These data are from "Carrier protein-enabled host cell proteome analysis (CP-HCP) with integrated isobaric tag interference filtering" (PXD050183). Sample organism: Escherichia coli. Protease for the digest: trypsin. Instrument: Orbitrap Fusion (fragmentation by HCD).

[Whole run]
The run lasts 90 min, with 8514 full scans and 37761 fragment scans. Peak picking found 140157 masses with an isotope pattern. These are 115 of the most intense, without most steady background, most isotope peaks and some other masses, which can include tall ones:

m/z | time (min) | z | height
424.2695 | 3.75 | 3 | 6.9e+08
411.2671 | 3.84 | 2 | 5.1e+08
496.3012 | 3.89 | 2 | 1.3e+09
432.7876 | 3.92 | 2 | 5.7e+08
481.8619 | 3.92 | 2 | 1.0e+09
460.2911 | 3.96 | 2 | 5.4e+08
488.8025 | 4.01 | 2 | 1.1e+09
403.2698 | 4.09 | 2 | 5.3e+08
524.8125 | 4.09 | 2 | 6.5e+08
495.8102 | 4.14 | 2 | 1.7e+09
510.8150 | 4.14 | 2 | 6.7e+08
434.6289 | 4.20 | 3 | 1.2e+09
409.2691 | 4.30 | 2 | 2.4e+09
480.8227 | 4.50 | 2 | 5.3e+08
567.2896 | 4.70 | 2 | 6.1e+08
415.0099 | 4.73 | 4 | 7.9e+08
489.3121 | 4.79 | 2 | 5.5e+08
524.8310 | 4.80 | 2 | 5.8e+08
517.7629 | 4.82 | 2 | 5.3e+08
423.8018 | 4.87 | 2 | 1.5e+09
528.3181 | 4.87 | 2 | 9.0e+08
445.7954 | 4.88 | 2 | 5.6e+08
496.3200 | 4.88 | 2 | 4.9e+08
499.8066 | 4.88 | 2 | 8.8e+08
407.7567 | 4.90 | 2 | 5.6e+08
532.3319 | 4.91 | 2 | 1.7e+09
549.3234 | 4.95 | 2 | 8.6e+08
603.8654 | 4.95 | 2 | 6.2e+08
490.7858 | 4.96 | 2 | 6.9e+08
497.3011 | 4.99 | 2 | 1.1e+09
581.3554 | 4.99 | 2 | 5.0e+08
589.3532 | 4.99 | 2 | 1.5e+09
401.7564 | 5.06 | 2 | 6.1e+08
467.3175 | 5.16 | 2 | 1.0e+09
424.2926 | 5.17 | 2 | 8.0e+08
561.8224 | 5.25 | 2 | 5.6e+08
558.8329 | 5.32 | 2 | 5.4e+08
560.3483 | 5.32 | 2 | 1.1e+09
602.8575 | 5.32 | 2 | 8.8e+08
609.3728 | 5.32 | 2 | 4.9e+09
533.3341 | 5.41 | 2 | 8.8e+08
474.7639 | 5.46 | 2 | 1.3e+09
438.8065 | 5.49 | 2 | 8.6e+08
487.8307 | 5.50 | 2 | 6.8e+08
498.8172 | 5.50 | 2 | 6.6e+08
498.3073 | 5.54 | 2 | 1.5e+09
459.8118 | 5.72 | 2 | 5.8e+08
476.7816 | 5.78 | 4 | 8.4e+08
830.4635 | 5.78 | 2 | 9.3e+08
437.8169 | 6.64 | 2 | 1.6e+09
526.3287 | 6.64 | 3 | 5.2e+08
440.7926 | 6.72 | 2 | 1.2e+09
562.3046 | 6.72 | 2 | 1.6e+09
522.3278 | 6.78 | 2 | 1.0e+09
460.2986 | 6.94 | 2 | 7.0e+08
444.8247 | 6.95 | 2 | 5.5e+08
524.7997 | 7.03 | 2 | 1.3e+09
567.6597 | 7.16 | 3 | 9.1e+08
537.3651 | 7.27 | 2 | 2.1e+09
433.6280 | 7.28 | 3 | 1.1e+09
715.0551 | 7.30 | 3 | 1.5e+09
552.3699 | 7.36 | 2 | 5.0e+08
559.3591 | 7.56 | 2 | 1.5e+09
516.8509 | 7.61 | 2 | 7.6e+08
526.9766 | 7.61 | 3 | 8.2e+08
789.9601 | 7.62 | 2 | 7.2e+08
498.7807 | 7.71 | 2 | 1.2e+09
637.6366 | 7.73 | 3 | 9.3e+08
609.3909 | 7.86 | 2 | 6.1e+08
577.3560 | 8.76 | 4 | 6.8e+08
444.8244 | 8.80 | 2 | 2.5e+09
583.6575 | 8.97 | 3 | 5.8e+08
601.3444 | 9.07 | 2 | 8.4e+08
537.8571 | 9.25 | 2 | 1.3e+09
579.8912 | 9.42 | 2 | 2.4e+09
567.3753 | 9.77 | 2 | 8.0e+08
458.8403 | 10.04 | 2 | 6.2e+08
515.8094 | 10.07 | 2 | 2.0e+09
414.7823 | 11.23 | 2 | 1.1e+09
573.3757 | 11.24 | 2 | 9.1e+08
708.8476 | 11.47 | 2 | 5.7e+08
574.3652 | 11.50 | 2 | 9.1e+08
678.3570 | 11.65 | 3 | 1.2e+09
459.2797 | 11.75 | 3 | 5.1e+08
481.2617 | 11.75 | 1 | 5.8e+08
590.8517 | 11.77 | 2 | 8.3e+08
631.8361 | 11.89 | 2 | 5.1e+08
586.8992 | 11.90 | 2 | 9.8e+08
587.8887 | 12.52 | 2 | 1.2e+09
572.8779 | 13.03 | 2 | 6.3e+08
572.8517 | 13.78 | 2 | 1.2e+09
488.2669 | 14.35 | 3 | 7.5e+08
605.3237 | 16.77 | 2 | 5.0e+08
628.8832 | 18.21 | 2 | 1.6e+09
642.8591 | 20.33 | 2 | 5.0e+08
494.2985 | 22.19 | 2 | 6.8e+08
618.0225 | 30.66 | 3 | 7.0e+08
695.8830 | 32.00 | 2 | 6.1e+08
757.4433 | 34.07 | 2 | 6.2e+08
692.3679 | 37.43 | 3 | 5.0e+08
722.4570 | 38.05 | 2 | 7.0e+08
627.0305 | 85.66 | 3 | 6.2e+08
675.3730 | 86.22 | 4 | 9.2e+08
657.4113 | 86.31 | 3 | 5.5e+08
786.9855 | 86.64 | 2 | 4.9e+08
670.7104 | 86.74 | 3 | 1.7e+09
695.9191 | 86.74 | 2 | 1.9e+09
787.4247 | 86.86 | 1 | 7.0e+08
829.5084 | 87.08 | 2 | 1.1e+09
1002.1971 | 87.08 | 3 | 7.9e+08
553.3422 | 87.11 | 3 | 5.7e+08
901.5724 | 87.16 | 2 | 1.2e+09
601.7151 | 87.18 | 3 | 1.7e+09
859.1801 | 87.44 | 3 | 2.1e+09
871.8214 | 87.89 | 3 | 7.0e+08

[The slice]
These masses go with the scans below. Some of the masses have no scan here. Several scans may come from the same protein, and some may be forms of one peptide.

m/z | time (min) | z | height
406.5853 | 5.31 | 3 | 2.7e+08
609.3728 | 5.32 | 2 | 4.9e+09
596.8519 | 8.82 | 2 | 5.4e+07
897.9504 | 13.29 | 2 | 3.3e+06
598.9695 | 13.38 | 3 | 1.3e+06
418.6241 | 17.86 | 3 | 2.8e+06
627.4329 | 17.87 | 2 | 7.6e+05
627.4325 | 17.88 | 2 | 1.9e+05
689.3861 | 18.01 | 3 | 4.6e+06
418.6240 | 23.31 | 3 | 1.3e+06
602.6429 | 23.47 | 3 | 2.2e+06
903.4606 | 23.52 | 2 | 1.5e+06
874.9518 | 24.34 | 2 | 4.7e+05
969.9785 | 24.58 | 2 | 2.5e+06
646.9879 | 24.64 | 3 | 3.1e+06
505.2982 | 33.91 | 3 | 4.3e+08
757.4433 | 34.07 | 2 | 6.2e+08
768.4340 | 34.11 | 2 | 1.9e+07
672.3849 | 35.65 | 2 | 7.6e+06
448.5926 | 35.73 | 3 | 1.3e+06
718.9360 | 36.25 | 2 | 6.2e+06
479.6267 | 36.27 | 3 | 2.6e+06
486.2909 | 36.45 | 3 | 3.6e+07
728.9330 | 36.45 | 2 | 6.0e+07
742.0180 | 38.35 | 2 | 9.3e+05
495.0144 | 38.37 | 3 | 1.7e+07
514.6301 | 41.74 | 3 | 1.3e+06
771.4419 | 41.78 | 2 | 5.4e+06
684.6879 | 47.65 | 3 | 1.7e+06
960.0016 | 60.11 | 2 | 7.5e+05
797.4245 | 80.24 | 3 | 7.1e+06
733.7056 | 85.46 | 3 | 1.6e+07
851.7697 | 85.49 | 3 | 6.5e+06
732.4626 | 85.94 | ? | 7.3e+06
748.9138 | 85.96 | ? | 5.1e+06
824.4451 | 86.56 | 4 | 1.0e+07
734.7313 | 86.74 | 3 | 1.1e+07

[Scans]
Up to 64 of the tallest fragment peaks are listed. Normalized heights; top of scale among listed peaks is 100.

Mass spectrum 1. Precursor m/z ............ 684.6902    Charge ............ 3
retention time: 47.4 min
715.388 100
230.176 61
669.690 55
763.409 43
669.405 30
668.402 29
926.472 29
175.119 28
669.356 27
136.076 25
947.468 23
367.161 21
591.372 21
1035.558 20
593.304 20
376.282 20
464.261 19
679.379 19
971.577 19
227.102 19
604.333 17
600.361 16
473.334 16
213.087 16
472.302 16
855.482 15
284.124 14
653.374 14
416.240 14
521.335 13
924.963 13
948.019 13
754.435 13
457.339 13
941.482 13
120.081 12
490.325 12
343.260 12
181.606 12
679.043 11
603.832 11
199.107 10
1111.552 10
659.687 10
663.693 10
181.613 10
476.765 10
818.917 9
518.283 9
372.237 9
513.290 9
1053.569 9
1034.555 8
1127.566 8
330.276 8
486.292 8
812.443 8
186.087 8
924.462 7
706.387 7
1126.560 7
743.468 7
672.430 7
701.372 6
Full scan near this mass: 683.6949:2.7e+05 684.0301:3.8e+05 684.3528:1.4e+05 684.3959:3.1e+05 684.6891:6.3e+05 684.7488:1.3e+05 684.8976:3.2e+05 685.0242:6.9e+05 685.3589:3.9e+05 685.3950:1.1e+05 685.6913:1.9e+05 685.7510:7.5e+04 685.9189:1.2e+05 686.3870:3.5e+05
Peaks accounted for: {"175.119": "y(1) +R", "464.261": "y(4) +AAF", "593.304": "y(5) +E", "706.387": "y(6) +L", "763.409": "y(7) +G", "926.472": "y(8) +Y", "1111.552": "y(10) +GQ", "343.260": "b(1) +[TMT6plex]-I", "472.302": "b(2) +E", "600.361": "b(3) +Q", "715.388": "b(4) +D", "812.443": "b(5) +P", "941.482": "b(6) +E", "1126.560": "b(8) +GQ", "924.462": "b(6)-NH3", "284.124": "int PEG", "120.081": "F immonium", "136.076": "Y immonium", "1127.566": "b(8) M+1"}
Best candidate: [TMT6plex]-IEQDPEGQYGLEAAFR
P(correct): 90%

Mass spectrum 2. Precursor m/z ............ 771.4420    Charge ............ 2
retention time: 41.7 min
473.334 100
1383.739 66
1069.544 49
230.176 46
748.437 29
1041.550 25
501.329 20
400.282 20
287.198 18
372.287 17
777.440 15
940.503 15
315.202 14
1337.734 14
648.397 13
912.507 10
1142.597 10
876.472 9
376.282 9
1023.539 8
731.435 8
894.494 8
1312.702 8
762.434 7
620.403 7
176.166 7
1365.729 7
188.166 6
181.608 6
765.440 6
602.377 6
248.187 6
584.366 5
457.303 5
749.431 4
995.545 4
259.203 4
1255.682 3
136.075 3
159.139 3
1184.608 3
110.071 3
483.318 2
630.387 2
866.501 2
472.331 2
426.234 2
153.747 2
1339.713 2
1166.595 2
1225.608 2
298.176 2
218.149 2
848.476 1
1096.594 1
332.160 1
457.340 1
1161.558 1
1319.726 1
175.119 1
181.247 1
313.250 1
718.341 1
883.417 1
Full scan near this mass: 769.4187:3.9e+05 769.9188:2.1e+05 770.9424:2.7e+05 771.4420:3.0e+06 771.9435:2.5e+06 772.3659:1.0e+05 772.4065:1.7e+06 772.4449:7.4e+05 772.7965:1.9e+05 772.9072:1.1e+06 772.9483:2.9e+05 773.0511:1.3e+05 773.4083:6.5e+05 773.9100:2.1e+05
Peaks accounted for: {"376.282": "y(1) +K[TMT6plex]", "473.334": "y(2) +P", "602.377": "y(3) +E", "765.440": "y(4) +Y", "894.494": "y(5) +T[Formyl]", "1041.550": "y(6) +F", "1142.597": "y(7) +T", "1255.682": "y(8) +L", "287.198": "b(1) +[TMT6plex]-G", "400.282": "b(2) +L", "501.329": "b(3) +T", "648.397": "b(4) +F", "777.440": "b(5) +T[Formyl]", "940.503": "b(6) +Y", "1069.544": "b(7) +E", "1166.595": "b(8) +P", "584.366": "y(3)-H2O", "876.472": "y(5)-H2O", "1023.539": "y(6)-H2O", "483.318": "b(3)-H2O", "630.387": "b(4)-H2O", "259.203": "a(1)", "372.287": "a(2)", "620.403": "a(4)", "912.507": "a(6)", "762.434": "p-H2O 2+", "136.075": "Y immonium"}
Best candidate: [TMT6plex]-GLTFT[Formyl]YEPK[TMT6plex]
P(correct): 90%

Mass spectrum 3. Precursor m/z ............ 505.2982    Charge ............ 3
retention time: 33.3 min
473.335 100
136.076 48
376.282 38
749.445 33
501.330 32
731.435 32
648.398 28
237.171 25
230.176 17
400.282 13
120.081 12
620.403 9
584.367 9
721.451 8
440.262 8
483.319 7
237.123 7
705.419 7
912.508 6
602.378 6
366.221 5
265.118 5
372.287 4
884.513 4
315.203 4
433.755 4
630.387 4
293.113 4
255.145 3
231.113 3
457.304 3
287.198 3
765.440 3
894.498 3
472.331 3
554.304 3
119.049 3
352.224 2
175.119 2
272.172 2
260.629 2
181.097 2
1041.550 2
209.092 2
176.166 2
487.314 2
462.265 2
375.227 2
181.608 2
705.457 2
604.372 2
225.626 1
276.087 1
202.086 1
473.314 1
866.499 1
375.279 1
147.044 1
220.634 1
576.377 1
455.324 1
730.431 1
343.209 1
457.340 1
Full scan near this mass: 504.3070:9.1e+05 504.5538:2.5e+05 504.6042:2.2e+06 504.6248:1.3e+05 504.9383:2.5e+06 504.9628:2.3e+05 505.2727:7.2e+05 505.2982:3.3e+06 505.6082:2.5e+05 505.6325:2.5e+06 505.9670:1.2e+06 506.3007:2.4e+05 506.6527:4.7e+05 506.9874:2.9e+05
Against scan 2, this peptide measures about 28.00 Da lighter. Shared peaks include scan 2's b(1), b(2), b(3), b(4), y(1), y(2), y(3) and y(4). Moved by the same mass: that scan's b(5) to 749.445, b(6) to 912.508, b(7) to 1041.550, y(5) to 866.499.
Peaks accounted for: {"376.282": "y(1) +K[TMT6plex]", "473.335": "y(2) +P", "237.171": "y(2) 2+", "602.378": "y(3) +E", "765.440": "y(4) +Y", "866.499": "y(5) +T", "433.755": "y(5) 2+", "287.198": "b(1) +[TMT6plex]-G", "400.282": "b(2) +L", "501.330": "b(3) +T", "648.398": "b(4) +F", "749.445": "b(5) +T", "912.508": "b(6) +Y", "1041.550": "b(7) +E", "455.324": "y(2)-H2O", "584.367": "y(3)-H2O", "483.319": "b(3)-H2O", "630.387": "b(4)-H2O", "731.435": "b(5)-H2O", "894.498": "b(6)-H2O", "372.287": "a(2)", "620.403": "a(4)", "721.451": "a(5)", "884.513": "a(6)", "120.081": "F immonium", "136.076": "Y immonium"}
Best candidate: [TMT6plex]-GLTFTYEPK[TMT6plex]
P(correct): 99%

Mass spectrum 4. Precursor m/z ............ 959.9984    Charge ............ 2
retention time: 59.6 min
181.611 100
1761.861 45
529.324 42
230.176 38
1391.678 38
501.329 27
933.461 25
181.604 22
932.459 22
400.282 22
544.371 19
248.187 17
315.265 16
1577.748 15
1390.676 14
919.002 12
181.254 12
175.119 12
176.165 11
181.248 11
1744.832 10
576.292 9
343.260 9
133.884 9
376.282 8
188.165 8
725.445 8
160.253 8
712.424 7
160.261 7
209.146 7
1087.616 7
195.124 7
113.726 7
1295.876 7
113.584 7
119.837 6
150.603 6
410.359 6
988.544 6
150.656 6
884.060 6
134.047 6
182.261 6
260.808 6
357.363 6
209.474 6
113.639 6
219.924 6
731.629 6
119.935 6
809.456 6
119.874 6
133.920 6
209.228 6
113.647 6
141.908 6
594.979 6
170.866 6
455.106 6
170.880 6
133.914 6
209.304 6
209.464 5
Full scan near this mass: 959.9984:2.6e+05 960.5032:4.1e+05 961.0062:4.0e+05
Peaks accounted for: {"175.119": "y(1) +R", "576.292": "y(4) +C[Carbamidomethyl]QI", "932.459": "y(7) +VQE", "1390.676": "y(11)", "343.260": "b(1) +[TMT6plex]-L", "400.282": "b(2) +G", "529.324": "b(3) +E", "725.445": "b(5) +PV", "315.265": "a(1)", "501.329": "a(3)", "933.461": "y(7) M+1"}
Best candidate: [TMT6plex]-LGEPVFDVQEC[Carbamidomethyl]QIR
P(correct): 98%

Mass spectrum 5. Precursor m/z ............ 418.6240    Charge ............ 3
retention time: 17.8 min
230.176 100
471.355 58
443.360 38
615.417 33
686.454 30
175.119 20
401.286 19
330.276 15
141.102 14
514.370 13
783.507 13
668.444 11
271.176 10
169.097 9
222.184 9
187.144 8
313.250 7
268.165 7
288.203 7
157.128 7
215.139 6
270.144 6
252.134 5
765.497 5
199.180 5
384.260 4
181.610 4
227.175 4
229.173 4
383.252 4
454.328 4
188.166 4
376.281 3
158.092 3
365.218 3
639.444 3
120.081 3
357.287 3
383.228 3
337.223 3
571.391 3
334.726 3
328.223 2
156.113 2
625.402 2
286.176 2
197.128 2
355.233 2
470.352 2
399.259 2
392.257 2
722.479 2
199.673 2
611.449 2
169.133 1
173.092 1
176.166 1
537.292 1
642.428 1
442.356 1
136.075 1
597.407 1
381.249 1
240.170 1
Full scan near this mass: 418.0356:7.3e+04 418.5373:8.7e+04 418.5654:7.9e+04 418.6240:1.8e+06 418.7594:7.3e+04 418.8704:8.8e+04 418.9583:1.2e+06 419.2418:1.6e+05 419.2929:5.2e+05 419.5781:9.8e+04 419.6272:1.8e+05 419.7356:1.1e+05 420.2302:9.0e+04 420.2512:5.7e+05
Peaks accounted for: {"175.119": "y(1) +R", "288.203": "y(2) +L", "401.286": "y(3) +I", "514.370": "y(4) +I", "615.417": "y(5) +T", "686.454": "y(6) +A", "783.507": "y(7) +P", "392.257": "y(7) 2+", "639.444": "b(4)", "158.092": "y(1)-NH3", "271.176": "y(2)-NH3", "384.260": "y(3)-NH3", "597.407": "y(5)-H2O", "668.444": "y(6)-H2O", "334.726": "y(6)-H2O 2+", "765.497": "y(7)-H2O", "383.252": "y(7)-H2O 2+", "227.175": "b(2)-H2O 2+", "722.479": "b(5)-H2O", "141.102": "int PA-CO", "169.097": "int PA", "173.092": "int AT", "187.144": "int TI-CO", "197.128": "int TI-H2O", "215.139": "int TI", "252.134": "int PAT-H2O", "268.165": "int ATI-H2O", "270.144": "int PAT", "286.176": "int ATI", "328.223": "int TII", "383.228": "int LPAT", "399.259": "int ATII"}
Best candidate: K[TMT6plex]LPATIILR
P(correct): 95%

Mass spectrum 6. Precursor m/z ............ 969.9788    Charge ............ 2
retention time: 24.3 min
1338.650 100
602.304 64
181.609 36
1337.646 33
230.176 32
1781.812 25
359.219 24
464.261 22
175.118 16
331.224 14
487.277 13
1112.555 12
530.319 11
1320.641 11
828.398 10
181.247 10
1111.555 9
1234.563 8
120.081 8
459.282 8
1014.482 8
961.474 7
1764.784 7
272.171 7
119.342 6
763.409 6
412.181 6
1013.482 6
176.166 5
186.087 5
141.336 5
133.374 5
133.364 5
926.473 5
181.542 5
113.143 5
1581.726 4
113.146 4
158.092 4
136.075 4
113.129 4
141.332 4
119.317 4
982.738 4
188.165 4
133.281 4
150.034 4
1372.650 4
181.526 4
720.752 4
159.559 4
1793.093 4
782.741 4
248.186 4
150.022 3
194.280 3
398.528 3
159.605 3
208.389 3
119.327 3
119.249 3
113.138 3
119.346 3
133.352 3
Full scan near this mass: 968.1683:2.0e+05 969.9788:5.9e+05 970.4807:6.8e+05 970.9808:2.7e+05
Compared with scan 1, this peptide measures about 113.11 Da lighter. Shared peaks include that scan's y(1), y(4), y(7), y(8) and y(10).
Peaks accounted for: {"175.118": "y(1) +R", "464.261": "y(4) +AAF", "763.409": "y(7) +GLE", "926.473": "y(8) +Y", "1111.555": "y(10) +GQ", "1337.646": "y(12) +PE", "359.219": "b(1) +[TMT6plex]-E", "487.277": "b(2) +Q", "602.304": "b(3) +D", "828.398": "b(5) +PE", "1013.482": "b(7) +GQ", "158.092": "y(1)-NH3", "1320.641": "y(12)-NH3", "331.224": "a(1)", "459.282": "a(2)", "961.474": "p-NH3 2+", "412.181": "int PEGQ", "120.081": "F immonium", "136.075": "Y immonium", "1112.555": "y(10) M+1"}
Best candidate: [TMT6plex]-EQDPEGQYGLEAAFR
P(correct): 99%

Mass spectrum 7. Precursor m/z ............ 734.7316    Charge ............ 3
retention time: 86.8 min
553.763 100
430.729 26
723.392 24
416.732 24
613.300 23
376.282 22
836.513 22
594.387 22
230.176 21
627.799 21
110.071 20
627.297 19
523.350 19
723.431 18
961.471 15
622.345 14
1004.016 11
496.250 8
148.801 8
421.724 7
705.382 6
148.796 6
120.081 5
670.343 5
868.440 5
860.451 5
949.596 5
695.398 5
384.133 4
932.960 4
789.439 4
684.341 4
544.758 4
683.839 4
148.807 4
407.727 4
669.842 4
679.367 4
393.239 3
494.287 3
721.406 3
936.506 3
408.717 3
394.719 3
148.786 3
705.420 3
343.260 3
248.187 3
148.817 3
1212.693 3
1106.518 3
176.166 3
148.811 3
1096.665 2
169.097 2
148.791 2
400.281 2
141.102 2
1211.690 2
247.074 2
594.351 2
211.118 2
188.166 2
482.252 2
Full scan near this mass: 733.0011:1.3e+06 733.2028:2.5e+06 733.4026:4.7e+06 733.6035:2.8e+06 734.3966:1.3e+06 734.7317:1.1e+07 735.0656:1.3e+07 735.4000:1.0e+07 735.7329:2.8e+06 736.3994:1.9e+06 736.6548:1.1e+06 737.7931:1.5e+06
Peaks accounted for: {"376.282": "y(1) +K[TMT6plex]", "523.350": "y(2) +F", "594.387": "y(3) +A", "723.431": "y(4) +E", "836.513": "y(5) +I", "949.596": "y(6) +I", "1096.665": "y(7) +F", "1211.690": "y(8) +D", "393.239": "b(1) +[TMT6plex]-Y", "494.287": "b(2) +T", "622.345": "b(3) +Q", "723.392": "b(4) +T", "860.451": "b(5) +H", "430.729": "b(5) 2+", "496.250": "b(6) 2+ +M", "1106.518": "b(7) +D", "553.763": "b(7) 2+", "627.297": "b(8) 2+ +F", "683.839": "b(9) 2+ +I", "705.420": "y(4)-H2O", "705.382": "b(4)-H2O", "421.724": "b(5)-H2O 2+", "544.758": "b(7)-H2O 2+", "594.351": "a(3)", "695.398": "a(4)", "247.074": "int MD", "384.133": "int HMD", "110.071": "H immonium", "120.081": "F immonium", "627.799": "b(8) 2+ M+1", "684.341": "b(9) 2+ M+1", "1212.693": "y(8) M+1"}
Best candidate: [TMT6plex]-YTQTHMDFIIEAFK[TMT6plex]
P(correct): 99%

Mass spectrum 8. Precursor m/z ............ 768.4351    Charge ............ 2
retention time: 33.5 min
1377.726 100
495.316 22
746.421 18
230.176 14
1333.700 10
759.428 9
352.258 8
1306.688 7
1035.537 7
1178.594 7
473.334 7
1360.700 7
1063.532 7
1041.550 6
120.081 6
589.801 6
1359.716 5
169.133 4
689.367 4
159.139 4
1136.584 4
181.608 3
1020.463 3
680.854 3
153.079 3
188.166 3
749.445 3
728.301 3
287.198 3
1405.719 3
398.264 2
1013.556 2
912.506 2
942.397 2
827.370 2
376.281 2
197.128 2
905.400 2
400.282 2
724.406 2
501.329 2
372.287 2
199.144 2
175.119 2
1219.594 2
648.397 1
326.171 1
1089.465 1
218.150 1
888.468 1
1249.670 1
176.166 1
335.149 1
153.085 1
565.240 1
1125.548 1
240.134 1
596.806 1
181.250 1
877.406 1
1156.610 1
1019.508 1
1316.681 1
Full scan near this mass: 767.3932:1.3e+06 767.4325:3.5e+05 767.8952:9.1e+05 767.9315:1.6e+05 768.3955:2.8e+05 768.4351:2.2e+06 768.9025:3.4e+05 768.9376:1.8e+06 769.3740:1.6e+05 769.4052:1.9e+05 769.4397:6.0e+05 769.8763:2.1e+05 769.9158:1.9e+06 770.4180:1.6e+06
Compared with scan 3, the neutral mass is about 21.98 Da heavier. Shared peaks include scan 3's b(1), b(2), b(3), b(4), b(5), b(6), y(1) and y(2). Shifted by that mass: that scan's b(7) to 1063.532, y(5) to 888.468.
Peaks accounted for: {"376.281": "y(1) +K[TMT6plex]", "473.334": "y(2) +P", "888.468": "y(5) +TYE[Cation:Na]", "1035.537": "y(6) +F", "1136.584": "y(7) +T", "1249.670": "y(8) +L", "287.198": "b(1) +[TMT6plex]-G", "400.282": "b(2) +L", "501.329": "b(3) +T", "648.397": "b(4) +F", "749.445": "b(5) +T", "912.506": "b(6) +Y", "1063.532": "b(7) +E[Cation:Na]", "372.287": "a(2)", "759.428": "p-H2O 2+", "120.081": "F immonium"}
Best candidate: [TMT6plex]-GLTFTYEPK[TMT6plex] plus a sodium ion in place of a proton (+21.982 Da), site not determined
P(correct): 75%

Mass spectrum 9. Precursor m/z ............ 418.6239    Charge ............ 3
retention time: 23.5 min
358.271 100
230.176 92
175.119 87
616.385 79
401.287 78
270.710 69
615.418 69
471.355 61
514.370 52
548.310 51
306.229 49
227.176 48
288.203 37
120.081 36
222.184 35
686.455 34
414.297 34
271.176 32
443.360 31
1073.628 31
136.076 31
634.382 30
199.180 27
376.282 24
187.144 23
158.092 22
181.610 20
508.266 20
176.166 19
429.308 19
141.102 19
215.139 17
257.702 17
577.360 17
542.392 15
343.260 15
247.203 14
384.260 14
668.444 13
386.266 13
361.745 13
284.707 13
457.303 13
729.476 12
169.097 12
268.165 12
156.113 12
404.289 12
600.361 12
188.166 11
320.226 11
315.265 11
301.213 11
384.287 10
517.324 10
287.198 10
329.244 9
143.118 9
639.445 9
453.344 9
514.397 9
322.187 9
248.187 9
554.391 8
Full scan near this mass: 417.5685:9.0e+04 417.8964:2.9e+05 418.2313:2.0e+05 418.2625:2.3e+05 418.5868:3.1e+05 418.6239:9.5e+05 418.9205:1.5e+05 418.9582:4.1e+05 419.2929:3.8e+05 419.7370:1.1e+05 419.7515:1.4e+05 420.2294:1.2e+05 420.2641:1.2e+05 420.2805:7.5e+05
The same precursor as scan 5, but 6 min later. A modification may sit on another residue here, which would move the fragments between the two sites. The peaks in common include that scan's y(1), y(2), y(3), y(4), y(5) and y(6).
Peaks accounted for: {"175.119": "y(1) +R", "288.203": "y(2) +L", "401.287": "y(3) +I", "514.370": "y(4) +I", "615.418": "y(5) +T", "686.455": "y(6) +A", "284.707": "b(3) 2+ +[TMT6plex]-KLP", "320.226": "b(4) 2+ +A", "158.092": "y(1)-NH3", "271.176": "y(2)-NH3", "384.260": "y(3)-NH3", "668.444": "y(6)-H2O", "227.176": "b(2)-H2O 2+", "361.745": "b(5)-H2O 2+", "141.102": "int PA-CO", "169.097": "int PA", "187.144": "int TI-CO", "215.139": "int TI"}
Best candidate: [TMT6plex]-KLPATIILR
P(correct): 70%
Alternative assignments: K[TMT6plex]LPATIILR - 25%

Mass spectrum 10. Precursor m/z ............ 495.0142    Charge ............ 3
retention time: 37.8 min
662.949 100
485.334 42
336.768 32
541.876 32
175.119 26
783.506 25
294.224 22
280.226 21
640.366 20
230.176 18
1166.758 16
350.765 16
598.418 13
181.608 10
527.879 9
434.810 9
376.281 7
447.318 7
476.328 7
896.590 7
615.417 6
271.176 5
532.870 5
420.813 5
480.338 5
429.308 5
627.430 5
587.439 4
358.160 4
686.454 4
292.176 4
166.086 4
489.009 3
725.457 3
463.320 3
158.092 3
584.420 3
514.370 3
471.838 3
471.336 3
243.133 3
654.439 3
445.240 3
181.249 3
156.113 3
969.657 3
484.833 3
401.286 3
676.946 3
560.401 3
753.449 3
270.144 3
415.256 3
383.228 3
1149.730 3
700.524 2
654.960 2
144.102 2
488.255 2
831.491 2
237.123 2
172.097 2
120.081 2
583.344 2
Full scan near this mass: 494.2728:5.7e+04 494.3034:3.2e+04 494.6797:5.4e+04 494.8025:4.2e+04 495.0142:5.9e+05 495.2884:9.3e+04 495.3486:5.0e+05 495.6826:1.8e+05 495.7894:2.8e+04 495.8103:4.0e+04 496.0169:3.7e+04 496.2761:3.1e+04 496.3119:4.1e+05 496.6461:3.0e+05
Against scan 5, the neutral mass is about 229.17 Da heavier. Recurring here: scan 5's y(1), y(3), y(4), y(5), y(6) and y(7).
Peaks accounted for: {"175.119": "y(1) +R", "401.286": "y(3) +IL", "514.370": "y(4) +I", "615.417": "y(5) +T", "686.454": "y(6) +A", "783.506": "y(7) +P", "896.590": "y(8) +L", "587.439": "b(1) +[TMT6plex]-K[TMT6plex]", "294.224": "b(1) 2+", "700.524": "b(2) +L", "350.765": "b(2) 2+", "434.810": "b(4) 2+ +PA", "969.657": "b(5) +T", "485.334": "b(5) 2+", "541.876": "b(6) 2+ +I", "598.418": "b(7) 2+ +I", "654.960": "b(8) 2+ +L", "158.092": "y(1)-NH3", "271.176": "y(2)-NH3", "476.328": "b(5)-H2O 2+", "532.870": "b(6)-H2O 2+", "489.009": "p-H2O 3+"}
Best candidate: [TMT6plex]-K[TMT6plex]LPATIILR
P(correct): 99%

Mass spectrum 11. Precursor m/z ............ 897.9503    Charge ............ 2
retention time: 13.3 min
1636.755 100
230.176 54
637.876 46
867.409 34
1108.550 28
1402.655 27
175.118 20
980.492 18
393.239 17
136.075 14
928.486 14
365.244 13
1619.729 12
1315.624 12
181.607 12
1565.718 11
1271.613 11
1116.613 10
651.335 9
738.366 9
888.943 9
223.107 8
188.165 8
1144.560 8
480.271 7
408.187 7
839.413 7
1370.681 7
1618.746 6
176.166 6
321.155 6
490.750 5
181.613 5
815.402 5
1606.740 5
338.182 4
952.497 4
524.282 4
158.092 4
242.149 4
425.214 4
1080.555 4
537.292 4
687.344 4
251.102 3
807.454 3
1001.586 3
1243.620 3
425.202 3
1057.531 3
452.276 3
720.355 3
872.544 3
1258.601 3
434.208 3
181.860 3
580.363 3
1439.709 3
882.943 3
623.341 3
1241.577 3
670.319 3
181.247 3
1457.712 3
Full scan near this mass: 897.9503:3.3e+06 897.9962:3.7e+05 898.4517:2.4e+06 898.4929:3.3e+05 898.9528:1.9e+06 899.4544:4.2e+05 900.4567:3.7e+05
Peaks accounted for: {"175.118": "y(1) +R", "338.182": "y(2) +Y", "425.214": "y(3) +S", "524.282": "y(4) +V", "687.344": "y(5) +Y", "815.402": "y(6) +Q", "928.486": "y(7) +L", "1057.531": "y(8) +E", "1144.560": "y(9) +S", "1258.601": "y(10) +N", "1315.624": "y(11) +G", "1402.655": "y(12) +S", "393.239": "b(1) +[TMT6plex]-Y", "480.271": "b(2) +S", "537.292": "b(3) +G", "651.335": "b(4) +N", "738.366": "b(5) +S", "867.409": "b(6) +E", "980.492": "b(7) +L", "1108.550": "b(8) +Q", "1271.613": "b(9) +Y", "1370.681": "b(10) +V", "1457.712": "b(11) +S", "158.092": "y(1)-NH3", "321.155": "y(2)-NH3", "408.187": "y(3)-NH3", "670.319": "y(5)-NH3", "1241.577": "y(10)-NH3", "720.355": "b(5)-H2O", "1439.709": "b(11)-H2O", "365.244": "a(1)", "452.276": "a(2)", "839.413": "a(6)", "952.497": "a(7)", "1080.555": "a(8)", "1243.620": "a(9)", "888.943": "p-H2O 2+", "223.107": "int SY-CO", "242.149": "int LQ", "251.102": "int SY", "136.075": "Y immonium"}
Best candidate: [TMT6plex]-YSGNSELQYVSYR
P(correct): 99%

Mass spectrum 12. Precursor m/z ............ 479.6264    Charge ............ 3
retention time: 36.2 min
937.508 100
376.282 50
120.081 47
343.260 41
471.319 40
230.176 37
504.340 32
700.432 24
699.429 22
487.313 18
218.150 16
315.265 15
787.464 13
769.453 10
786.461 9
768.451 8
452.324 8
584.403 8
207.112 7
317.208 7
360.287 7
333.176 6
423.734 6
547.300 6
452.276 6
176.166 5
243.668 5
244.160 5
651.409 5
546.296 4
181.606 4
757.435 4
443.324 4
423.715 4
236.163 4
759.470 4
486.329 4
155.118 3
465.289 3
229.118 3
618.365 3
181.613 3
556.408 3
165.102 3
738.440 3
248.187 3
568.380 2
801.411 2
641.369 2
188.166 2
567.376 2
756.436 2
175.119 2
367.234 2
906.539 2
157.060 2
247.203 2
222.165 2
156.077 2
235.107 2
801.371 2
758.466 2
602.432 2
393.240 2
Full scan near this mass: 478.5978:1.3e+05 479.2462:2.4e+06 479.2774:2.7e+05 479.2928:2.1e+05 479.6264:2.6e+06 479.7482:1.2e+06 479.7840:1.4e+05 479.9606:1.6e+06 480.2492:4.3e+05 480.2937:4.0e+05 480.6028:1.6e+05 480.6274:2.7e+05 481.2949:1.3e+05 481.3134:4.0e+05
Peaks accounted for: {"376.282": "y(1) +K[TMT6plex]", "504.340": "y(2) +Q", "651.409": "y(3) +F", "738.440": "y(4) +S", "343.260": "b(1) +[TMT6plex]-I", "471.319": "b(2) +Q", "584.403": "b(3) +L", "699.429": "b(4) +D", "786.461": "b(5) +S", "486.329": "y(2)-H2O", "487.313": "y(2)-NH3", "244.160": "y(2)-NH3 2+", "567.376": "b(3)-NH3", "768.451": "b(5)-H2O", "315.265": "a(1)", "443.324": "a(2)", "556.408": "a(3)", "758.466": "a(5)", "120.081": "F immonium"}
Best candidate: [TMT6plex]-IQLDSFQK[TMT6plex]
P(correct): 99%

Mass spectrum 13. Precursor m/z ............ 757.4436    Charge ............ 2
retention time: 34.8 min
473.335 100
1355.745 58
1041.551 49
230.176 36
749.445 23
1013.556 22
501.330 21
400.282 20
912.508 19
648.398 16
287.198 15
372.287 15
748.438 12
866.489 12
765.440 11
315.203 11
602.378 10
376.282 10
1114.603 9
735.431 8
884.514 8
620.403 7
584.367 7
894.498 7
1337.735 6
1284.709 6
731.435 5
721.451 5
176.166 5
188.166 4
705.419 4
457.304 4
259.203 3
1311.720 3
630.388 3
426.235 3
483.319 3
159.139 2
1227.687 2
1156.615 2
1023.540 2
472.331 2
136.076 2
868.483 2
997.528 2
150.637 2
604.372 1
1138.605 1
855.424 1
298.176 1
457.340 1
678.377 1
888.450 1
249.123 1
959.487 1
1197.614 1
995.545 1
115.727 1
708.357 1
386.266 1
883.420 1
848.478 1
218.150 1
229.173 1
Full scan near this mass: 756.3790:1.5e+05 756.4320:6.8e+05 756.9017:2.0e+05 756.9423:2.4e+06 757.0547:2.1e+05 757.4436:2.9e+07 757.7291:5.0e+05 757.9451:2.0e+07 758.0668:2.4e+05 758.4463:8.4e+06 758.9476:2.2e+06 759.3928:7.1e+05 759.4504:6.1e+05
The same neutral mass as scan 3, in a different charge state, but 2 min later. Recurring here: that scan's b(5), b(6), b(7), y(1), y(2), y(3), y(4) and y(5).
Peaks accounted for: {"376.282": "y(1) +K[TMT6plex]", "473.335": "y(2) +P", "602.378": "y(3) +E", "765.440": "y(4) +Y", "866.489": "y(5) +T", "1013.556": "y(6) +F", "1114.603": "y(7) +T", "1227.687": "y(8) +L", "287.198": "b(1) +[TMT6plex]-G", "400.282": "b(2) +L", "501.330": "b(3) +T", "648.398": "b(4) +F", "749.445": "b(5) +T", "912.508": "b(6) +Y", "1041.551": "b(7) +E", "1138.605": "b(8) +P", "584.367": "y(3)-H2O", "848.478": "y(5)-H2O", "995.545": "y(6)-H2O", "483.319": "b(3)-H2O", "630.388": "b(4)-H2O", "731.435": "b(5)-H2O", "894.498": "b(6)-H2O", "1023.540": "b(7)-H2O", "259.203": "a(1)", "372.287": "a(2)", "620.403": "a(4)", "721.451": "a(5)", "884.514": "a(6)", "748.438": "p-H2O 2+", "249.123": "int TF", "136.076": "Y immonium"}
Best candidate: [TMT6plex]-GLTFTYEPK[TMT6plex]
P(correct): 99%

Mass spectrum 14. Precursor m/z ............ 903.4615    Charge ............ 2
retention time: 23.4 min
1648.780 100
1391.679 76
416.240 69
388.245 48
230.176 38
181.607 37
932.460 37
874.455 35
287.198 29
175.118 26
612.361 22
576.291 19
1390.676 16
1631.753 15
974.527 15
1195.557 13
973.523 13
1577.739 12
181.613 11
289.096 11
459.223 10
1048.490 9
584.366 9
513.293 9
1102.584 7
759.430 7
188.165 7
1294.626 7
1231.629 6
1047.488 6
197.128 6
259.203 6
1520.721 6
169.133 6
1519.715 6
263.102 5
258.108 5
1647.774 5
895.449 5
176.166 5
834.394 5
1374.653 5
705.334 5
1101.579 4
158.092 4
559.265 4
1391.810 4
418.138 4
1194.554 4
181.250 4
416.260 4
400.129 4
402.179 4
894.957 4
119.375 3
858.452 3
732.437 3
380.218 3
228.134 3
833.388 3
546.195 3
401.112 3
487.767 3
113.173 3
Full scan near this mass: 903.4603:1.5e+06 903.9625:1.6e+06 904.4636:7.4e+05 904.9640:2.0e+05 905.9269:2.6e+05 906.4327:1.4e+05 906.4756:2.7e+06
Compared with scan 4, this peptide measures about 113.07 Da lighter. Recurring here: that scan's y(1), y(4) and y(7). Shifted by that mass: scan 4's b(3) to 416.240 (b(2) here), b(5) to 612.361 (b(4) here).
Peaks accounted for: {"175.118": "y(1) +R", "416.260": "y(3) +QI", "576.291": "y(4) +C[Carbamidomethyl]", "705.334": "y(5) +E", "833.388": "y(6) +Q", "932.460": "y(7) +V", "1047.488": "y(8) +D", "1194.554": "y(9) +F", "1519.715": "y(12) +EPV", "416.240": "b(2) +[TMT6plex]-GE", "513.293": "b(3) +P", "612.361": "b(4) +V", "759.430": "b(5) +F", "874.455": "b(6) +D", "973.523": "b(7) +V", "1101.579": "b(8) +Q", "1390.676": "b(10) +EC[Carbamidomethyl]", "158.092": "y(1)-NH3", "559.265": "y(4)-NH3", "388.245": "a(2)", "894.957": "p-NH3 2+", "400.129": "int QEC[Carbamidomethyl]-H2O", "402.179": "int C[Carbamidomethyl]QI", "418.138": "int QEC[Carbamidomethyl]", "459.223": "int PVFD", "546.195": "int QEC[Carbamidomethyl]Q", "974.527": "b(7) M+1", "1520.721": "y(12) M+1"}
Best candidate: [TMT6plex]-GEPVFDVQEC[Carbamidomethyl]QIR
P(correct): 99%

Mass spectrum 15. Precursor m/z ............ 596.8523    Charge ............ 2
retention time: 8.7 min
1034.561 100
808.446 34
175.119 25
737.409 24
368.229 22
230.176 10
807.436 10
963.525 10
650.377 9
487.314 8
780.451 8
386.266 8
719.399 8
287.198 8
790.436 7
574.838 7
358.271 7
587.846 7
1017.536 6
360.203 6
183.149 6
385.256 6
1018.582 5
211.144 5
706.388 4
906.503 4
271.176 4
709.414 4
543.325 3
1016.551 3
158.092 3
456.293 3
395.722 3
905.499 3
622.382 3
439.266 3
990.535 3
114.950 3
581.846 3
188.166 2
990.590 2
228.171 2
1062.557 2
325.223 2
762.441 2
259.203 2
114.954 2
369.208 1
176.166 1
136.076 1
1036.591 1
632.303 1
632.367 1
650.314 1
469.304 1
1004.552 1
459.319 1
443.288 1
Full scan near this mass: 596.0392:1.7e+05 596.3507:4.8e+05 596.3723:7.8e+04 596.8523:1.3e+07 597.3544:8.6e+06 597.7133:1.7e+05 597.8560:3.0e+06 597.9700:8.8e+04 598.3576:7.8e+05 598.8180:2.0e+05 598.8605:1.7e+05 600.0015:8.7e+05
Peaks accounted for: {"175.119": "y(1) +R", "385.256": "y(3) +PL", "456.293": "y(4) +A", "543.325": "y(5) +S", "706.388": "y(6) +Y", "807.436": "y(7) +T", "906.503": "y(8) +V", "386.266": "b(2) +[TMT6plex]-GV", "487.314": "b(3) +T", "650.377": "b(4) +Y", "737.409": "b(5) +S", "808.446": "b(6) +A", "905.499": "b(7) +P", "1018.582": "b(8) +L", "158.092": "y(1)-NH3", "271.176": "y(2)-NH3", "368.229": "y(3)-NH3", "439.266": "y(4)-NH3", "469.304": "b(3)-H2O", "632.367": "b(4)-H2O", "719.399": "b(5)-H2O", "790.436": "b(6)-H2O", "358.271": "a(2)", "459.319": "a(3)", "622.382": "a(4)", "709.414": "a(5)", "780.451": "a(6)", "990.590": "a(8)", "587.846": "p-H2O 2+", "183.149": "int PL-CO", "211.144": "int PL", "136.076": "Y immonium"}
Best candidate: [TMT6plex]-GVTYSAPLR
P(correct): 99%

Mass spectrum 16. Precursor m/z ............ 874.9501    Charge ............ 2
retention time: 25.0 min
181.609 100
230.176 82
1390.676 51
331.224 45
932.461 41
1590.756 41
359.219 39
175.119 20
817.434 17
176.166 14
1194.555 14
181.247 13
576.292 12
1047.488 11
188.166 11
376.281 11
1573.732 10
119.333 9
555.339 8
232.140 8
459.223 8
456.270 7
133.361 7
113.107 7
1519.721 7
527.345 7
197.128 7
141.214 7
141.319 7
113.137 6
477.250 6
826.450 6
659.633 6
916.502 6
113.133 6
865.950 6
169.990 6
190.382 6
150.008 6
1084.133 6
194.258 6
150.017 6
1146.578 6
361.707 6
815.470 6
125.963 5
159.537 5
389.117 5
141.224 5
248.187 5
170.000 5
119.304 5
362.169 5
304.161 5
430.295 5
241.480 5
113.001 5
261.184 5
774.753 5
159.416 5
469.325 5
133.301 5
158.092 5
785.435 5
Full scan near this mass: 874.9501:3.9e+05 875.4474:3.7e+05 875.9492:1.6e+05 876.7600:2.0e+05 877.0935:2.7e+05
Compared with scan 14, the neutral mass is about 57.02 Da lighter. Recurring here: scan 14's y(1), y(4), y(7), y(8) and y(9). Moved by the same mass: that scan's b(3) to 456.270 (b(2) here), b(4) to 555.339 (b(3) here), b(6) to 817.434 (b(5) here), b(7) to 916.502 (b(6) here).
Peaks accounted for: {"175.119": "y(1) +R", "576.292": "y(4) +C[Carbamidomethyl]QI", "932.461": "y(7) +VQE", "1047.488": "y(8) +D", "1194.555": "y(9) +F", "1390.676": "y(11) +PV", "456.270": "b(2) +[TMT6plex]-EP", "555.339": "b(3) +V", "817.434": "b(5) +FD", "916.502": "b(6) +V", "158.092": "y(1)-NH3", "527.345": "a(3)", "865.950": "p-H2O 2+", "362.169": "int VFD", "459.223": "int PVFD"}
Best candidate: [TMT6plex]-EPVFDVQEC[Carbamidomethyl]QIR
P(correct): 99%

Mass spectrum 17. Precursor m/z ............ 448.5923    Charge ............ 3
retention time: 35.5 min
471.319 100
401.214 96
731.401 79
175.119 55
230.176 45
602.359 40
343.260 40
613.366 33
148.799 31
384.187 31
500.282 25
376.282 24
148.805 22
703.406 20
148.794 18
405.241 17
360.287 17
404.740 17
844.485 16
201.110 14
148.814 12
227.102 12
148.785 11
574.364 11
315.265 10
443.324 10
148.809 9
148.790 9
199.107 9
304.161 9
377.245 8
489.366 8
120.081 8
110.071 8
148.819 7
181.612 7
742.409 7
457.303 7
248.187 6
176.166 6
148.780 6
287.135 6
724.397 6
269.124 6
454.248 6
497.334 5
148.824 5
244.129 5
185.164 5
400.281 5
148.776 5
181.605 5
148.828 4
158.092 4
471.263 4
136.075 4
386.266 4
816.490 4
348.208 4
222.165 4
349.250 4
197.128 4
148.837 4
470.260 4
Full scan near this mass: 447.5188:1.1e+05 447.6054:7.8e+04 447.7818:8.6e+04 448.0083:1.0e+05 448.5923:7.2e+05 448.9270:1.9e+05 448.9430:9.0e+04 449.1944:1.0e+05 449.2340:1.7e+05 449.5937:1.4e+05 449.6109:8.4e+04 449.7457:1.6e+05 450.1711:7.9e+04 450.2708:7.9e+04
Peaks accounted for: {"175.119": "y(1) +R", "304.161": "y(2) +E", "401.214": "y(3) +P", "201.110": "y(3) 2+", "500.282": "y(4) +V", "613.366": "y(5) +L", "742.409": "y(6) +E", "602.359": "b(3) +[TMT6plex]-LQM", "731.401": "b(4) +E", "844.485": "b(5) +L", "158.092": "y(1)-NH3", "287.135": "y(2)-NH3", "384.187": "y(3)-NH3", "724.397": "y(6)-H2O", "816.490": "a(5)", "197.128": "int VP", "199.107": "int PE-CO", "227.102": "int PE"}
Best candidate: [TMT6plex]-LQMELVPER
P(correct): 99%

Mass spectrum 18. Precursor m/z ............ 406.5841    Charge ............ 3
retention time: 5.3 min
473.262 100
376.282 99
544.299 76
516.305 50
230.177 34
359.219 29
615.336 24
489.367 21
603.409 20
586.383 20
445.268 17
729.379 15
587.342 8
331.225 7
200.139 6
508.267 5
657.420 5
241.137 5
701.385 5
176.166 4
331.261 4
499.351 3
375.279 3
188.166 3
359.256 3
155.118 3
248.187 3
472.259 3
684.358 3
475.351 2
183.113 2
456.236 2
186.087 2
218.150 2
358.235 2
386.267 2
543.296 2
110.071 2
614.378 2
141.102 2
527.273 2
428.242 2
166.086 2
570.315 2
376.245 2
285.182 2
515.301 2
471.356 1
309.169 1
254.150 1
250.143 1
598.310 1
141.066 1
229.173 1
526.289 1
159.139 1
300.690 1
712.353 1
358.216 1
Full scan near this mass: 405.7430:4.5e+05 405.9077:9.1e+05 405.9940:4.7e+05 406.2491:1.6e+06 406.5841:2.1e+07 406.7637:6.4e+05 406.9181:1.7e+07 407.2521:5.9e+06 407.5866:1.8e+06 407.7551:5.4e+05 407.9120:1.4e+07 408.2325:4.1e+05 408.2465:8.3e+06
Peaks accounted for: {"376.282": "y(1) +K[TMT6plex]", "489.367": "y(2) +I", "603.409": "y(3) +N", "359.219": "b(1) +[TMT6plex]-E", "473.262": "b(2) +N", "544.299": "b(3) +A", "615.336": "b(4) +A", "729.379": "b(5) +N", "359.256": "y(1)-NH3", "471.356": "y(2)-H2O", "586.383": "y(3)-NH3", "657.420": "y(4)-NH3", "456.236": "b(2)-NH3", "526.289": "b(3)-H2O", "527.273": "b(3)-NH3", "598.310": "b(4)-NH3", "712.353": "b(5)-NH3", "331.225": "a(1)", "445.268": "a(2)", "516.305": "a(3)", "587.342": "a(4)", "701.385": "a(5)"}
Best candidate: [TMT6plex]-ENAANIK[TMT6plex]
P(correct): 99%

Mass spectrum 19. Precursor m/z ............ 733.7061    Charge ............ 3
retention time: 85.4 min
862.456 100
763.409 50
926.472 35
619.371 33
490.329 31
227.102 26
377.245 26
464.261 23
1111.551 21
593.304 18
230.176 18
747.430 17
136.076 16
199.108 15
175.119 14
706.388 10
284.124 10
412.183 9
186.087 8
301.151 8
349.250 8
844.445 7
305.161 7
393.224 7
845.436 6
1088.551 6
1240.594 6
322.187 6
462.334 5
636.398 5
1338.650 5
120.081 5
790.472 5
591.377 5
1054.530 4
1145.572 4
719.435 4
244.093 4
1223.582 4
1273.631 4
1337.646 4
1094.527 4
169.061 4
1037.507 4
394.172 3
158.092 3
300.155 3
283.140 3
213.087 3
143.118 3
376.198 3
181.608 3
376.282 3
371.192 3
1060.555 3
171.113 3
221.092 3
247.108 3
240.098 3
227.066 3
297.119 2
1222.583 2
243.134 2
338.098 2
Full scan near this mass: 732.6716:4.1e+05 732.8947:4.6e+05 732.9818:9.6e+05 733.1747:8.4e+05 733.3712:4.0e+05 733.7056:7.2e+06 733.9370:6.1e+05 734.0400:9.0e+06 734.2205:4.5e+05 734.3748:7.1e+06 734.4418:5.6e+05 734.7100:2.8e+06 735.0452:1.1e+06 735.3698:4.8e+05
Compared with scan 1, this peptide measures about 147.05 Da heavier. Shared peaks include scan 1's y(1), y(4), y(5), y(6), y(7), y(8) and y(10). Moved by the same mass: scan 1's b(6) to 1088.551 (b(7) here), b(8) to 1273.631 (b(9) here).
Peaks accounted for: {"175.119": "y(1) +R", "322.187": "y(2) +F", "393.224": "y(3) +A", "464.261": "y(4) +A", "593.304": "y(5) +E", "706.388": "y(6) +L", "763.409": "y(7) +G", "926.472": "y(8) +Y", "1054.530": "y(9) +Q", "1111.551": "y(10) +G", "1240.594": "y(11) +E", "1337.646": "y(12) +P", "619.371": "b(3) +[TMT6plex]-FIE", "747.430": "b(4) +Q", "862.456": "b(5) +D", "1088.551": "b(7) +PE", "1145.572": "b(8) +G", "1273.631": "b(9) +Q", "158.092": "y(1)-NH3", "305.161": "y(2)-NH3", "376.198": "y(3)-NH3", "1037.507": "y(9)-NH3", "1094.527": "y(10)-NH3", "1222.583": "y(11)-H2O", "844.445": "b(5)-H2O", "1060.555": "a(7)", "143.118": "int GL-CO", "171.113": "int GL", "186.087": "int GQ", "199.108": "int PE-CO", "213.087": "int DP", "221.092": "int YG", "227.102": "int PE", "243.134": "int IE", "244.093": "int QD", "284.124": "int PEG", "300.155": "int GLE", "371.192": "int IEQ", "412.183": "int PEGQ", "120.081": "F immonium", "136.076": "Y immonium", "1338.650": "y(12) M+1"}
Best candidate: [TMT6plex]-FIEQDPEGQYGLEAAFR
P(correct): 99%

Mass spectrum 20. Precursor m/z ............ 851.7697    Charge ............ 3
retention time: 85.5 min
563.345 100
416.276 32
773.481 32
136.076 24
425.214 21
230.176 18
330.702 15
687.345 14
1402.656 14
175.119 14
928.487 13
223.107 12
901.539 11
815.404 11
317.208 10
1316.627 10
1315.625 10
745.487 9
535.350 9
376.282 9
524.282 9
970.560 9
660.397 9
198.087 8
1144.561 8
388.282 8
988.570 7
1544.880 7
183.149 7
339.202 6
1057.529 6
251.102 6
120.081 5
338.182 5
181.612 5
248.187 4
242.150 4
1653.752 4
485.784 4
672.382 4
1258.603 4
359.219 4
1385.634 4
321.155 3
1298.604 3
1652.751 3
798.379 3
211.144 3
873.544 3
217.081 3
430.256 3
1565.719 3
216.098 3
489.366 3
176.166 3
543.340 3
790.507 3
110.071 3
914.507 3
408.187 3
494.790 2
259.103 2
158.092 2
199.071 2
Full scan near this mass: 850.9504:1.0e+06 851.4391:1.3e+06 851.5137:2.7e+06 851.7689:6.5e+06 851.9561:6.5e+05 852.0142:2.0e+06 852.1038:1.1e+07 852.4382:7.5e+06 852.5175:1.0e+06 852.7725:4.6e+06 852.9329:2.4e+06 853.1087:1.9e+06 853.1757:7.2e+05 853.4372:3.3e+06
Relative to scan 11, the neutral mass is about 758.40 Da heavier. Recurring here: that scan's y(5), y(6), y(7), y(8), y(9), y(10), y(11) and y(12).
Peaks accounted for: {"175.119": "y(1) +R", "338.182": "y(2) +Y", "425.214": "y(3) +S", "524.282": "y(4) +V", "687.345": "y(5) +Y", "815.404": "y(6) +Q", "928.487": "y(7) +L", "1057.529": "y(8) +E", "1144.561": "y(9) +S", "1258.603": "y(10) +N", "1315.625": "y(11) +G", "1402.656": "y(12) +S", "1565.719": "y(13) +Y", "1652.751": "y(14) +S", "660.397": "b(4)", "773.481": "b(5) +I", "901.539": "b(6) +Q", "988.570": "b(7) +S", "158.092": "y(1)-NH3", "321.155": "y(2)-NH3", "408.187": "y(3)-NH3", "798.379": "y(6)-NH3", "1298.604": "y(11)-NH3", "1385.634": "y(12)-NH3", "970.560": "b(7)-H2O", "873.544": "a(6)", "183.149": "int PI-CO", "198.087": "int QS-H2O", "199.071": "int SE-H2O", "211.144": "int PI", "216.098": "int QS", "217.081": "int SE", "223.107": "int SY-CO", "242.150": "int IQ", "251.102": "int SY", "259.103": "int SGN", "339.202": "int PIQ", "120.081": "F immonium", "136.076": "Y immonium", "1316.627": "y(11) M+1", "1653.752": "y(14) M+1"}
Best candidate: [TMT6plex]-SVFPIQSYSGNSELQYVSYR
P(correct): 99%

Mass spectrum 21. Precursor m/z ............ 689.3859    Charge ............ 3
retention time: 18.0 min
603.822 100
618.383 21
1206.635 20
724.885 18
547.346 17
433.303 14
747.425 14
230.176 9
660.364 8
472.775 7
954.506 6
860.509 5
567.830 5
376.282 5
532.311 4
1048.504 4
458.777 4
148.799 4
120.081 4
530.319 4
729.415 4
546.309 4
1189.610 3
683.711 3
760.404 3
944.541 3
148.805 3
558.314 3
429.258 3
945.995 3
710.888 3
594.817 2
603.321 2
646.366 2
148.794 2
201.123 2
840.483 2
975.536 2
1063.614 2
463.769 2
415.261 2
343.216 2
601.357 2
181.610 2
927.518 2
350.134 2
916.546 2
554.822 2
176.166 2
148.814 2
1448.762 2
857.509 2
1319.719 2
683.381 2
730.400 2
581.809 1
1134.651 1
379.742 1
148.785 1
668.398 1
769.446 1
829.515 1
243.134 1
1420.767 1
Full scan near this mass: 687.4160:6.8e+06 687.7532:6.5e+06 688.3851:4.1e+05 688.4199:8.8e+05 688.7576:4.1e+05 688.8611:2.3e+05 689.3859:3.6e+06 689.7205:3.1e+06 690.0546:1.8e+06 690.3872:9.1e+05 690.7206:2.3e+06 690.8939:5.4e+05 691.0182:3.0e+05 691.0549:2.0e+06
Peaks accounted for: {"376.282": "y(1) +K[TMT6plex]", "433.303": "y(2) +G", "547.346": "y(3) +N", "618.383": "y(4) +A", "747.425": "y(5) +E", "860.509": "y(6) +I", "975.536": "y(7) +D", "343.216": "b(4) 2+", "857.509": "b(6) +TA", "429.258": "b(6) 2+", "944.541": "b(7) +S", "472.775": "b(7) 2+", "546.309": "b(8) 2+ +F", "1206.635": "b(9) +D", "603.822": "b(9) 2+", "1319.719": "b(10) +I", "660.364": "b(10) 2+", "1448.762": "b(11) +E", "724.885": "b(11) 2+", "760.404": "b(12) 2+ +A", "530.319": "y(3)-NH3", "601.357": "y(4)-NH3", "729.415": "y(5)-H2O", "730.400": "y(5)-NH3", "668.398": "b(4)-NH3", "769.446": "b(5)-NH3", "840.483": "b(6)-NH3", "927.518": "b(7)-NH3", "463.769": "b(7)-H2O 2+", "1189.610": "b(9)-NH3", "594.817": "b(9)-H2O 2+", "829.515": "a(6)", "916.546": "a(7)", "1420.767": "a(11)", "683.381": "p-H2O 3+", "683.711": "p-NH3 3+", "243.134": "int IE", "350.134": "int SFD", "120.081": "F immonium"}
Best candidate: [TMT6plex]-LRGETASFDIEANGK[TMT6plex]
P(correct): 99%

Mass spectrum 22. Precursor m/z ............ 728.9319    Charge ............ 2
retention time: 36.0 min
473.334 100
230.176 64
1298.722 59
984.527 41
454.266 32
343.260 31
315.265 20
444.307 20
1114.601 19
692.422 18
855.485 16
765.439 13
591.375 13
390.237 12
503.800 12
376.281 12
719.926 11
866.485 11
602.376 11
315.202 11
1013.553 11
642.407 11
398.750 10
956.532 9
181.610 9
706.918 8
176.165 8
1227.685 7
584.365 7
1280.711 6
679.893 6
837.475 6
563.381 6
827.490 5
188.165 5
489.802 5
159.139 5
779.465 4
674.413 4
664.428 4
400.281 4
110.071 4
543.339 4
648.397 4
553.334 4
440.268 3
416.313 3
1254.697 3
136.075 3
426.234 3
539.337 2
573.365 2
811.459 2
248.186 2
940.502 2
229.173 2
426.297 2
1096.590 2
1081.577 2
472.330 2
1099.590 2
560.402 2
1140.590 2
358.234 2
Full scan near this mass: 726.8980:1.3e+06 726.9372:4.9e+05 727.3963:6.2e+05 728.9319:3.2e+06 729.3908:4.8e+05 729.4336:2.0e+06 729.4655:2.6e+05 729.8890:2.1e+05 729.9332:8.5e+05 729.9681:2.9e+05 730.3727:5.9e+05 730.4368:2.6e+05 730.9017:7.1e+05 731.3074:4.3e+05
Compared with scan 13, this peptide measures about 57.02 Da lighter. Shared peaks include that scan's y(1), y(2), y(3), y(4), y(5), y(6) and y(7). Moved by the same mass: that scan's b(2) to 343.260 (b(1) here), b(3) to 444.307 (b(2) here), b(4) to 591.375 (b(3) here), b(5) to 692.422 (b(4) here), b(6) to 855.485 (b(5) here).
Peaks accounted for: {"376.281": "y(1) +K[TMT6plex]", "473.334": "y(2) +P", "602.376": "y(3) +E", "765.439": "y(4) +Y", "866.485": "y(5) +T", "1013.553": "y(6) +F", "1114.601": "y(7) +T", "343.260": "b(1) +[TMT6plex]-L", "444.307": "b(2) +T", "591.375": "b(3) +F", "692.422": "b(4) +T", "855.485": "b(5) +Y", "984.527": "b(6) +E", "1081.577": "b(7) +P", "584.365": "y(3)-H2O", "1096.590": "y(7)-H2O", "426.297": "b(2)-H2O", "573.365": "b(3)-H2O", "674.413": "b(4)-H2O", "837.475": "b(5)-H2O", "315.265": "a(1)", "416.313": "a(2)", "563.381": "a(3)", "664.428": "a(4)", "827.490": "a(5)", "956.532": "a(6)", "719.926": "p-H2O 2+", "136.075": "Y immonium"}
Best candidate: [TMT6plex]-LTFTYEPK[TMT6plex]
P(correct): 99%

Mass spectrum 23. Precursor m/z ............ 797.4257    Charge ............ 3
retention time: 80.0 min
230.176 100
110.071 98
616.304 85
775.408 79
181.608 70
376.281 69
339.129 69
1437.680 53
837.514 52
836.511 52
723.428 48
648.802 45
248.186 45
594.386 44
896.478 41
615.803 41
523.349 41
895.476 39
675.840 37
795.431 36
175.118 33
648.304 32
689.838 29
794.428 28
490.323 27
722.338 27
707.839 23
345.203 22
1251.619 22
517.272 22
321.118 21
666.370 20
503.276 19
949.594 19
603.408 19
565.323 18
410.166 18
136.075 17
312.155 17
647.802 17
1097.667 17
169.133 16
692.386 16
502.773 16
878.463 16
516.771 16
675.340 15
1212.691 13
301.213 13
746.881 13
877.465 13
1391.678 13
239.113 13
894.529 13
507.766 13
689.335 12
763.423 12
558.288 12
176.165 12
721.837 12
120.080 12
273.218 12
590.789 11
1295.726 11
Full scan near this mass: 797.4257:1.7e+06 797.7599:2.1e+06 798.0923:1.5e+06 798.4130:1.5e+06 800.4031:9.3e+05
Against scan 7, this peptide measures about 188.08 Da heavier. The peaks in common include that scan's y(1), y(2), y(3), y(4), y(5) and y(6). Moved by the same mass, divided by the ion's charge: scan 7's b(7) 2+ to 647.802 (b(9) 2+ here).
Peaks accounted for: {"376.281": "y(1) +K[TMT6plex]", "523.349": "y(2) +F", "594.386": "y(3) +A", "723.428": "y(4) +E", "836.511": "y(5) +I", "949.594": "y(6) +I", "301.213": "b(1) +[TMT6plex]-A", "565.323": "b(3) +TY", "666.370": "b(4) +T", "794.428": "b(5) +Q", "895.476": "b(6) +T", "516.771": "b(7) 2+ +H", "647.802": "b(9) 2+ +M[Oxidation]D", "877.465": "b(6)-H2O", "878.463": "b(6)-NH3", "507.766": "b(7)-H2O 2+", "273.218": "a(1)", "110.071": "H immonium", "120.080": "F immonium", "136.075": "Y immonium", "837.514": "y(5) M+1", "896.478": "b(6) M+1"}
Best candidate: [TMT6plex]-ATYTQTHM[Oxidation]DFIIEAFK[TMT6plex]
P(correct): 99%

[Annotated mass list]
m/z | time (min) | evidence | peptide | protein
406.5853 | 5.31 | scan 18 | [TMT6plex]-ENAANIK[TMT6plex] | tnaA
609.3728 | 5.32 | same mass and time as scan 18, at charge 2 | [TMT6plex]-ENAANIK[TMT6plex] | tnaA
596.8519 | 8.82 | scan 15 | [TMT6plex]-GVTYSAPLR | rpoB
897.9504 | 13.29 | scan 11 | [TMT6plex]-YSGNSELQYVSYR | rpoB
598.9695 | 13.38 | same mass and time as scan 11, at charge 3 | [TMT6plex]-YSGNSELQYVSYR | rpoB
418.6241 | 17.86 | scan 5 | K[TMT6plex]LPATIILR | rpoB
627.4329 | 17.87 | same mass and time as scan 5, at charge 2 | K[TMT6plex]LPATIILR | rpoB
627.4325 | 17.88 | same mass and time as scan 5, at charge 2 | K[TMT6plex]LPATIILR | rpoB
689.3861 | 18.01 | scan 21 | [TMT6plex]-LRGETASFDIEANGK[TMT6plex] | rpoB
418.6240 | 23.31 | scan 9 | [TMT6plex]-KLPATIILR (site uncertain) | rpoB
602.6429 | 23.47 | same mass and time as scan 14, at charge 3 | [TMT6plex]-GEPVFDVQEC[Carbamidomethyl]QIR | rpoB
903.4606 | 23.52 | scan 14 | [TMT6plex]-GEPVFDVQEC[Carbamidomethyl]QIR | rpoB
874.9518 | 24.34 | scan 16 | [TMT6plex]-EPVFDVQEC[Carbamidomethyl]QIR | rpoB
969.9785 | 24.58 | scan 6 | [TMT6plex]-EQDPEGQYGLEAAFR | rpoB
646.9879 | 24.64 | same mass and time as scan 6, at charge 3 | [TMT6plex]-EQDPEGQYGLEAAFR | rpoB
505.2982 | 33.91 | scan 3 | [TMT6plex]-GLTFTYEPK[TMT6plex] | tnaA
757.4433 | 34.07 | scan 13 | [TMT6plex]-GLTFTYEPK[TMT6plex] | tnaA
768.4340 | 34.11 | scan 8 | [TMT6plex]-GLTFTYEPK[TMT6plex] with a sodium ion in place of a proton (+21.982 Da); the site is not settled (uncertain) | tnaA, if the peptide is right
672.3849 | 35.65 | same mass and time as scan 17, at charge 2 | [TMT6plex]-LQMELVPER | rpoB
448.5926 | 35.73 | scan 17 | [TMT6plex]-LQMELVPER | rpoB
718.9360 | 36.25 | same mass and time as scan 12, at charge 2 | [TMT6plex]-IQLDSFQK[TMT6plex] | rpoB
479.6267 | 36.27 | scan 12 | [TMT6plex]-IQLDSFQK[TMT6plex] | rpoB
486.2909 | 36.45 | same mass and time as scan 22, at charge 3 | [TMT6plex]-LTFTYEPK[TMT6plex] | tnaA
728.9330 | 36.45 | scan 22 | [TMT6plex]-LTFTYEPK[TMT6plex] | tnaA
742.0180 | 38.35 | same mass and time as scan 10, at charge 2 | [TMT6plex]-K[TMT6plex]LPATIILR | rpoB
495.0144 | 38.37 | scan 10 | [TMT6plex]-K[TMT6plex]LPATIILR | rpoB
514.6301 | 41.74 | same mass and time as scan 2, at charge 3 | [TMT6plex]-GLTFT[Formyl]YEPK[TMT6plex] | tnaA
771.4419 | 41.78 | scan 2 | [TMT6plex]-GLTFT[Formyl]YEPK[TMT6plex] | tnaA
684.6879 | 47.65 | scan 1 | [TMT6plex]-IEQDPEGQYGLEAAFR | rpoB
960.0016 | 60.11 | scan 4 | [TMT6plex]-LGEPVFDVQEC[Carbamidomethyl]QIR | rpoB
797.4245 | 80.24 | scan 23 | [TMT6plex]-ATYTQTHM[Oxidation]DFIIEAFK[TMT6plex] | tnaA
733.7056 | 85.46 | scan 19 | [TMT6plex]-FIEQDPEGQYGLEAAFR | rpoB
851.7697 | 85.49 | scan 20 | [TMT6plex]-SVFPIQSYSGNSELQYVSYR | rpoB
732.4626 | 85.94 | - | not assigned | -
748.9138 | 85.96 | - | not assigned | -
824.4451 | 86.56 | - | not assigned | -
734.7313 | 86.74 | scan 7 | [TMT6plex]-YTQTHMDFIIEAFK[TMT6plex] | tnaA

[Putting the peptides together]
- Scans 1, 4, 5, 6, 9, 10, 11, 12, 14, 15, 16, 17, 19, 20 and 21: 13 peptides of DNA-directed RNA polymerase subunit beta (rpoB, P0A8V4). These scans cover residues 30-97, 203-211 and 237-260 of its 1342 residues.
- Scans 2, 3, 7, 13, 18, 22 and 23: 5 peptides of Tryptophanase (tnaA, P0A853). These scans cover residues 425-440 and 444-459 of its 471 residues. Scan 8 may belong here too.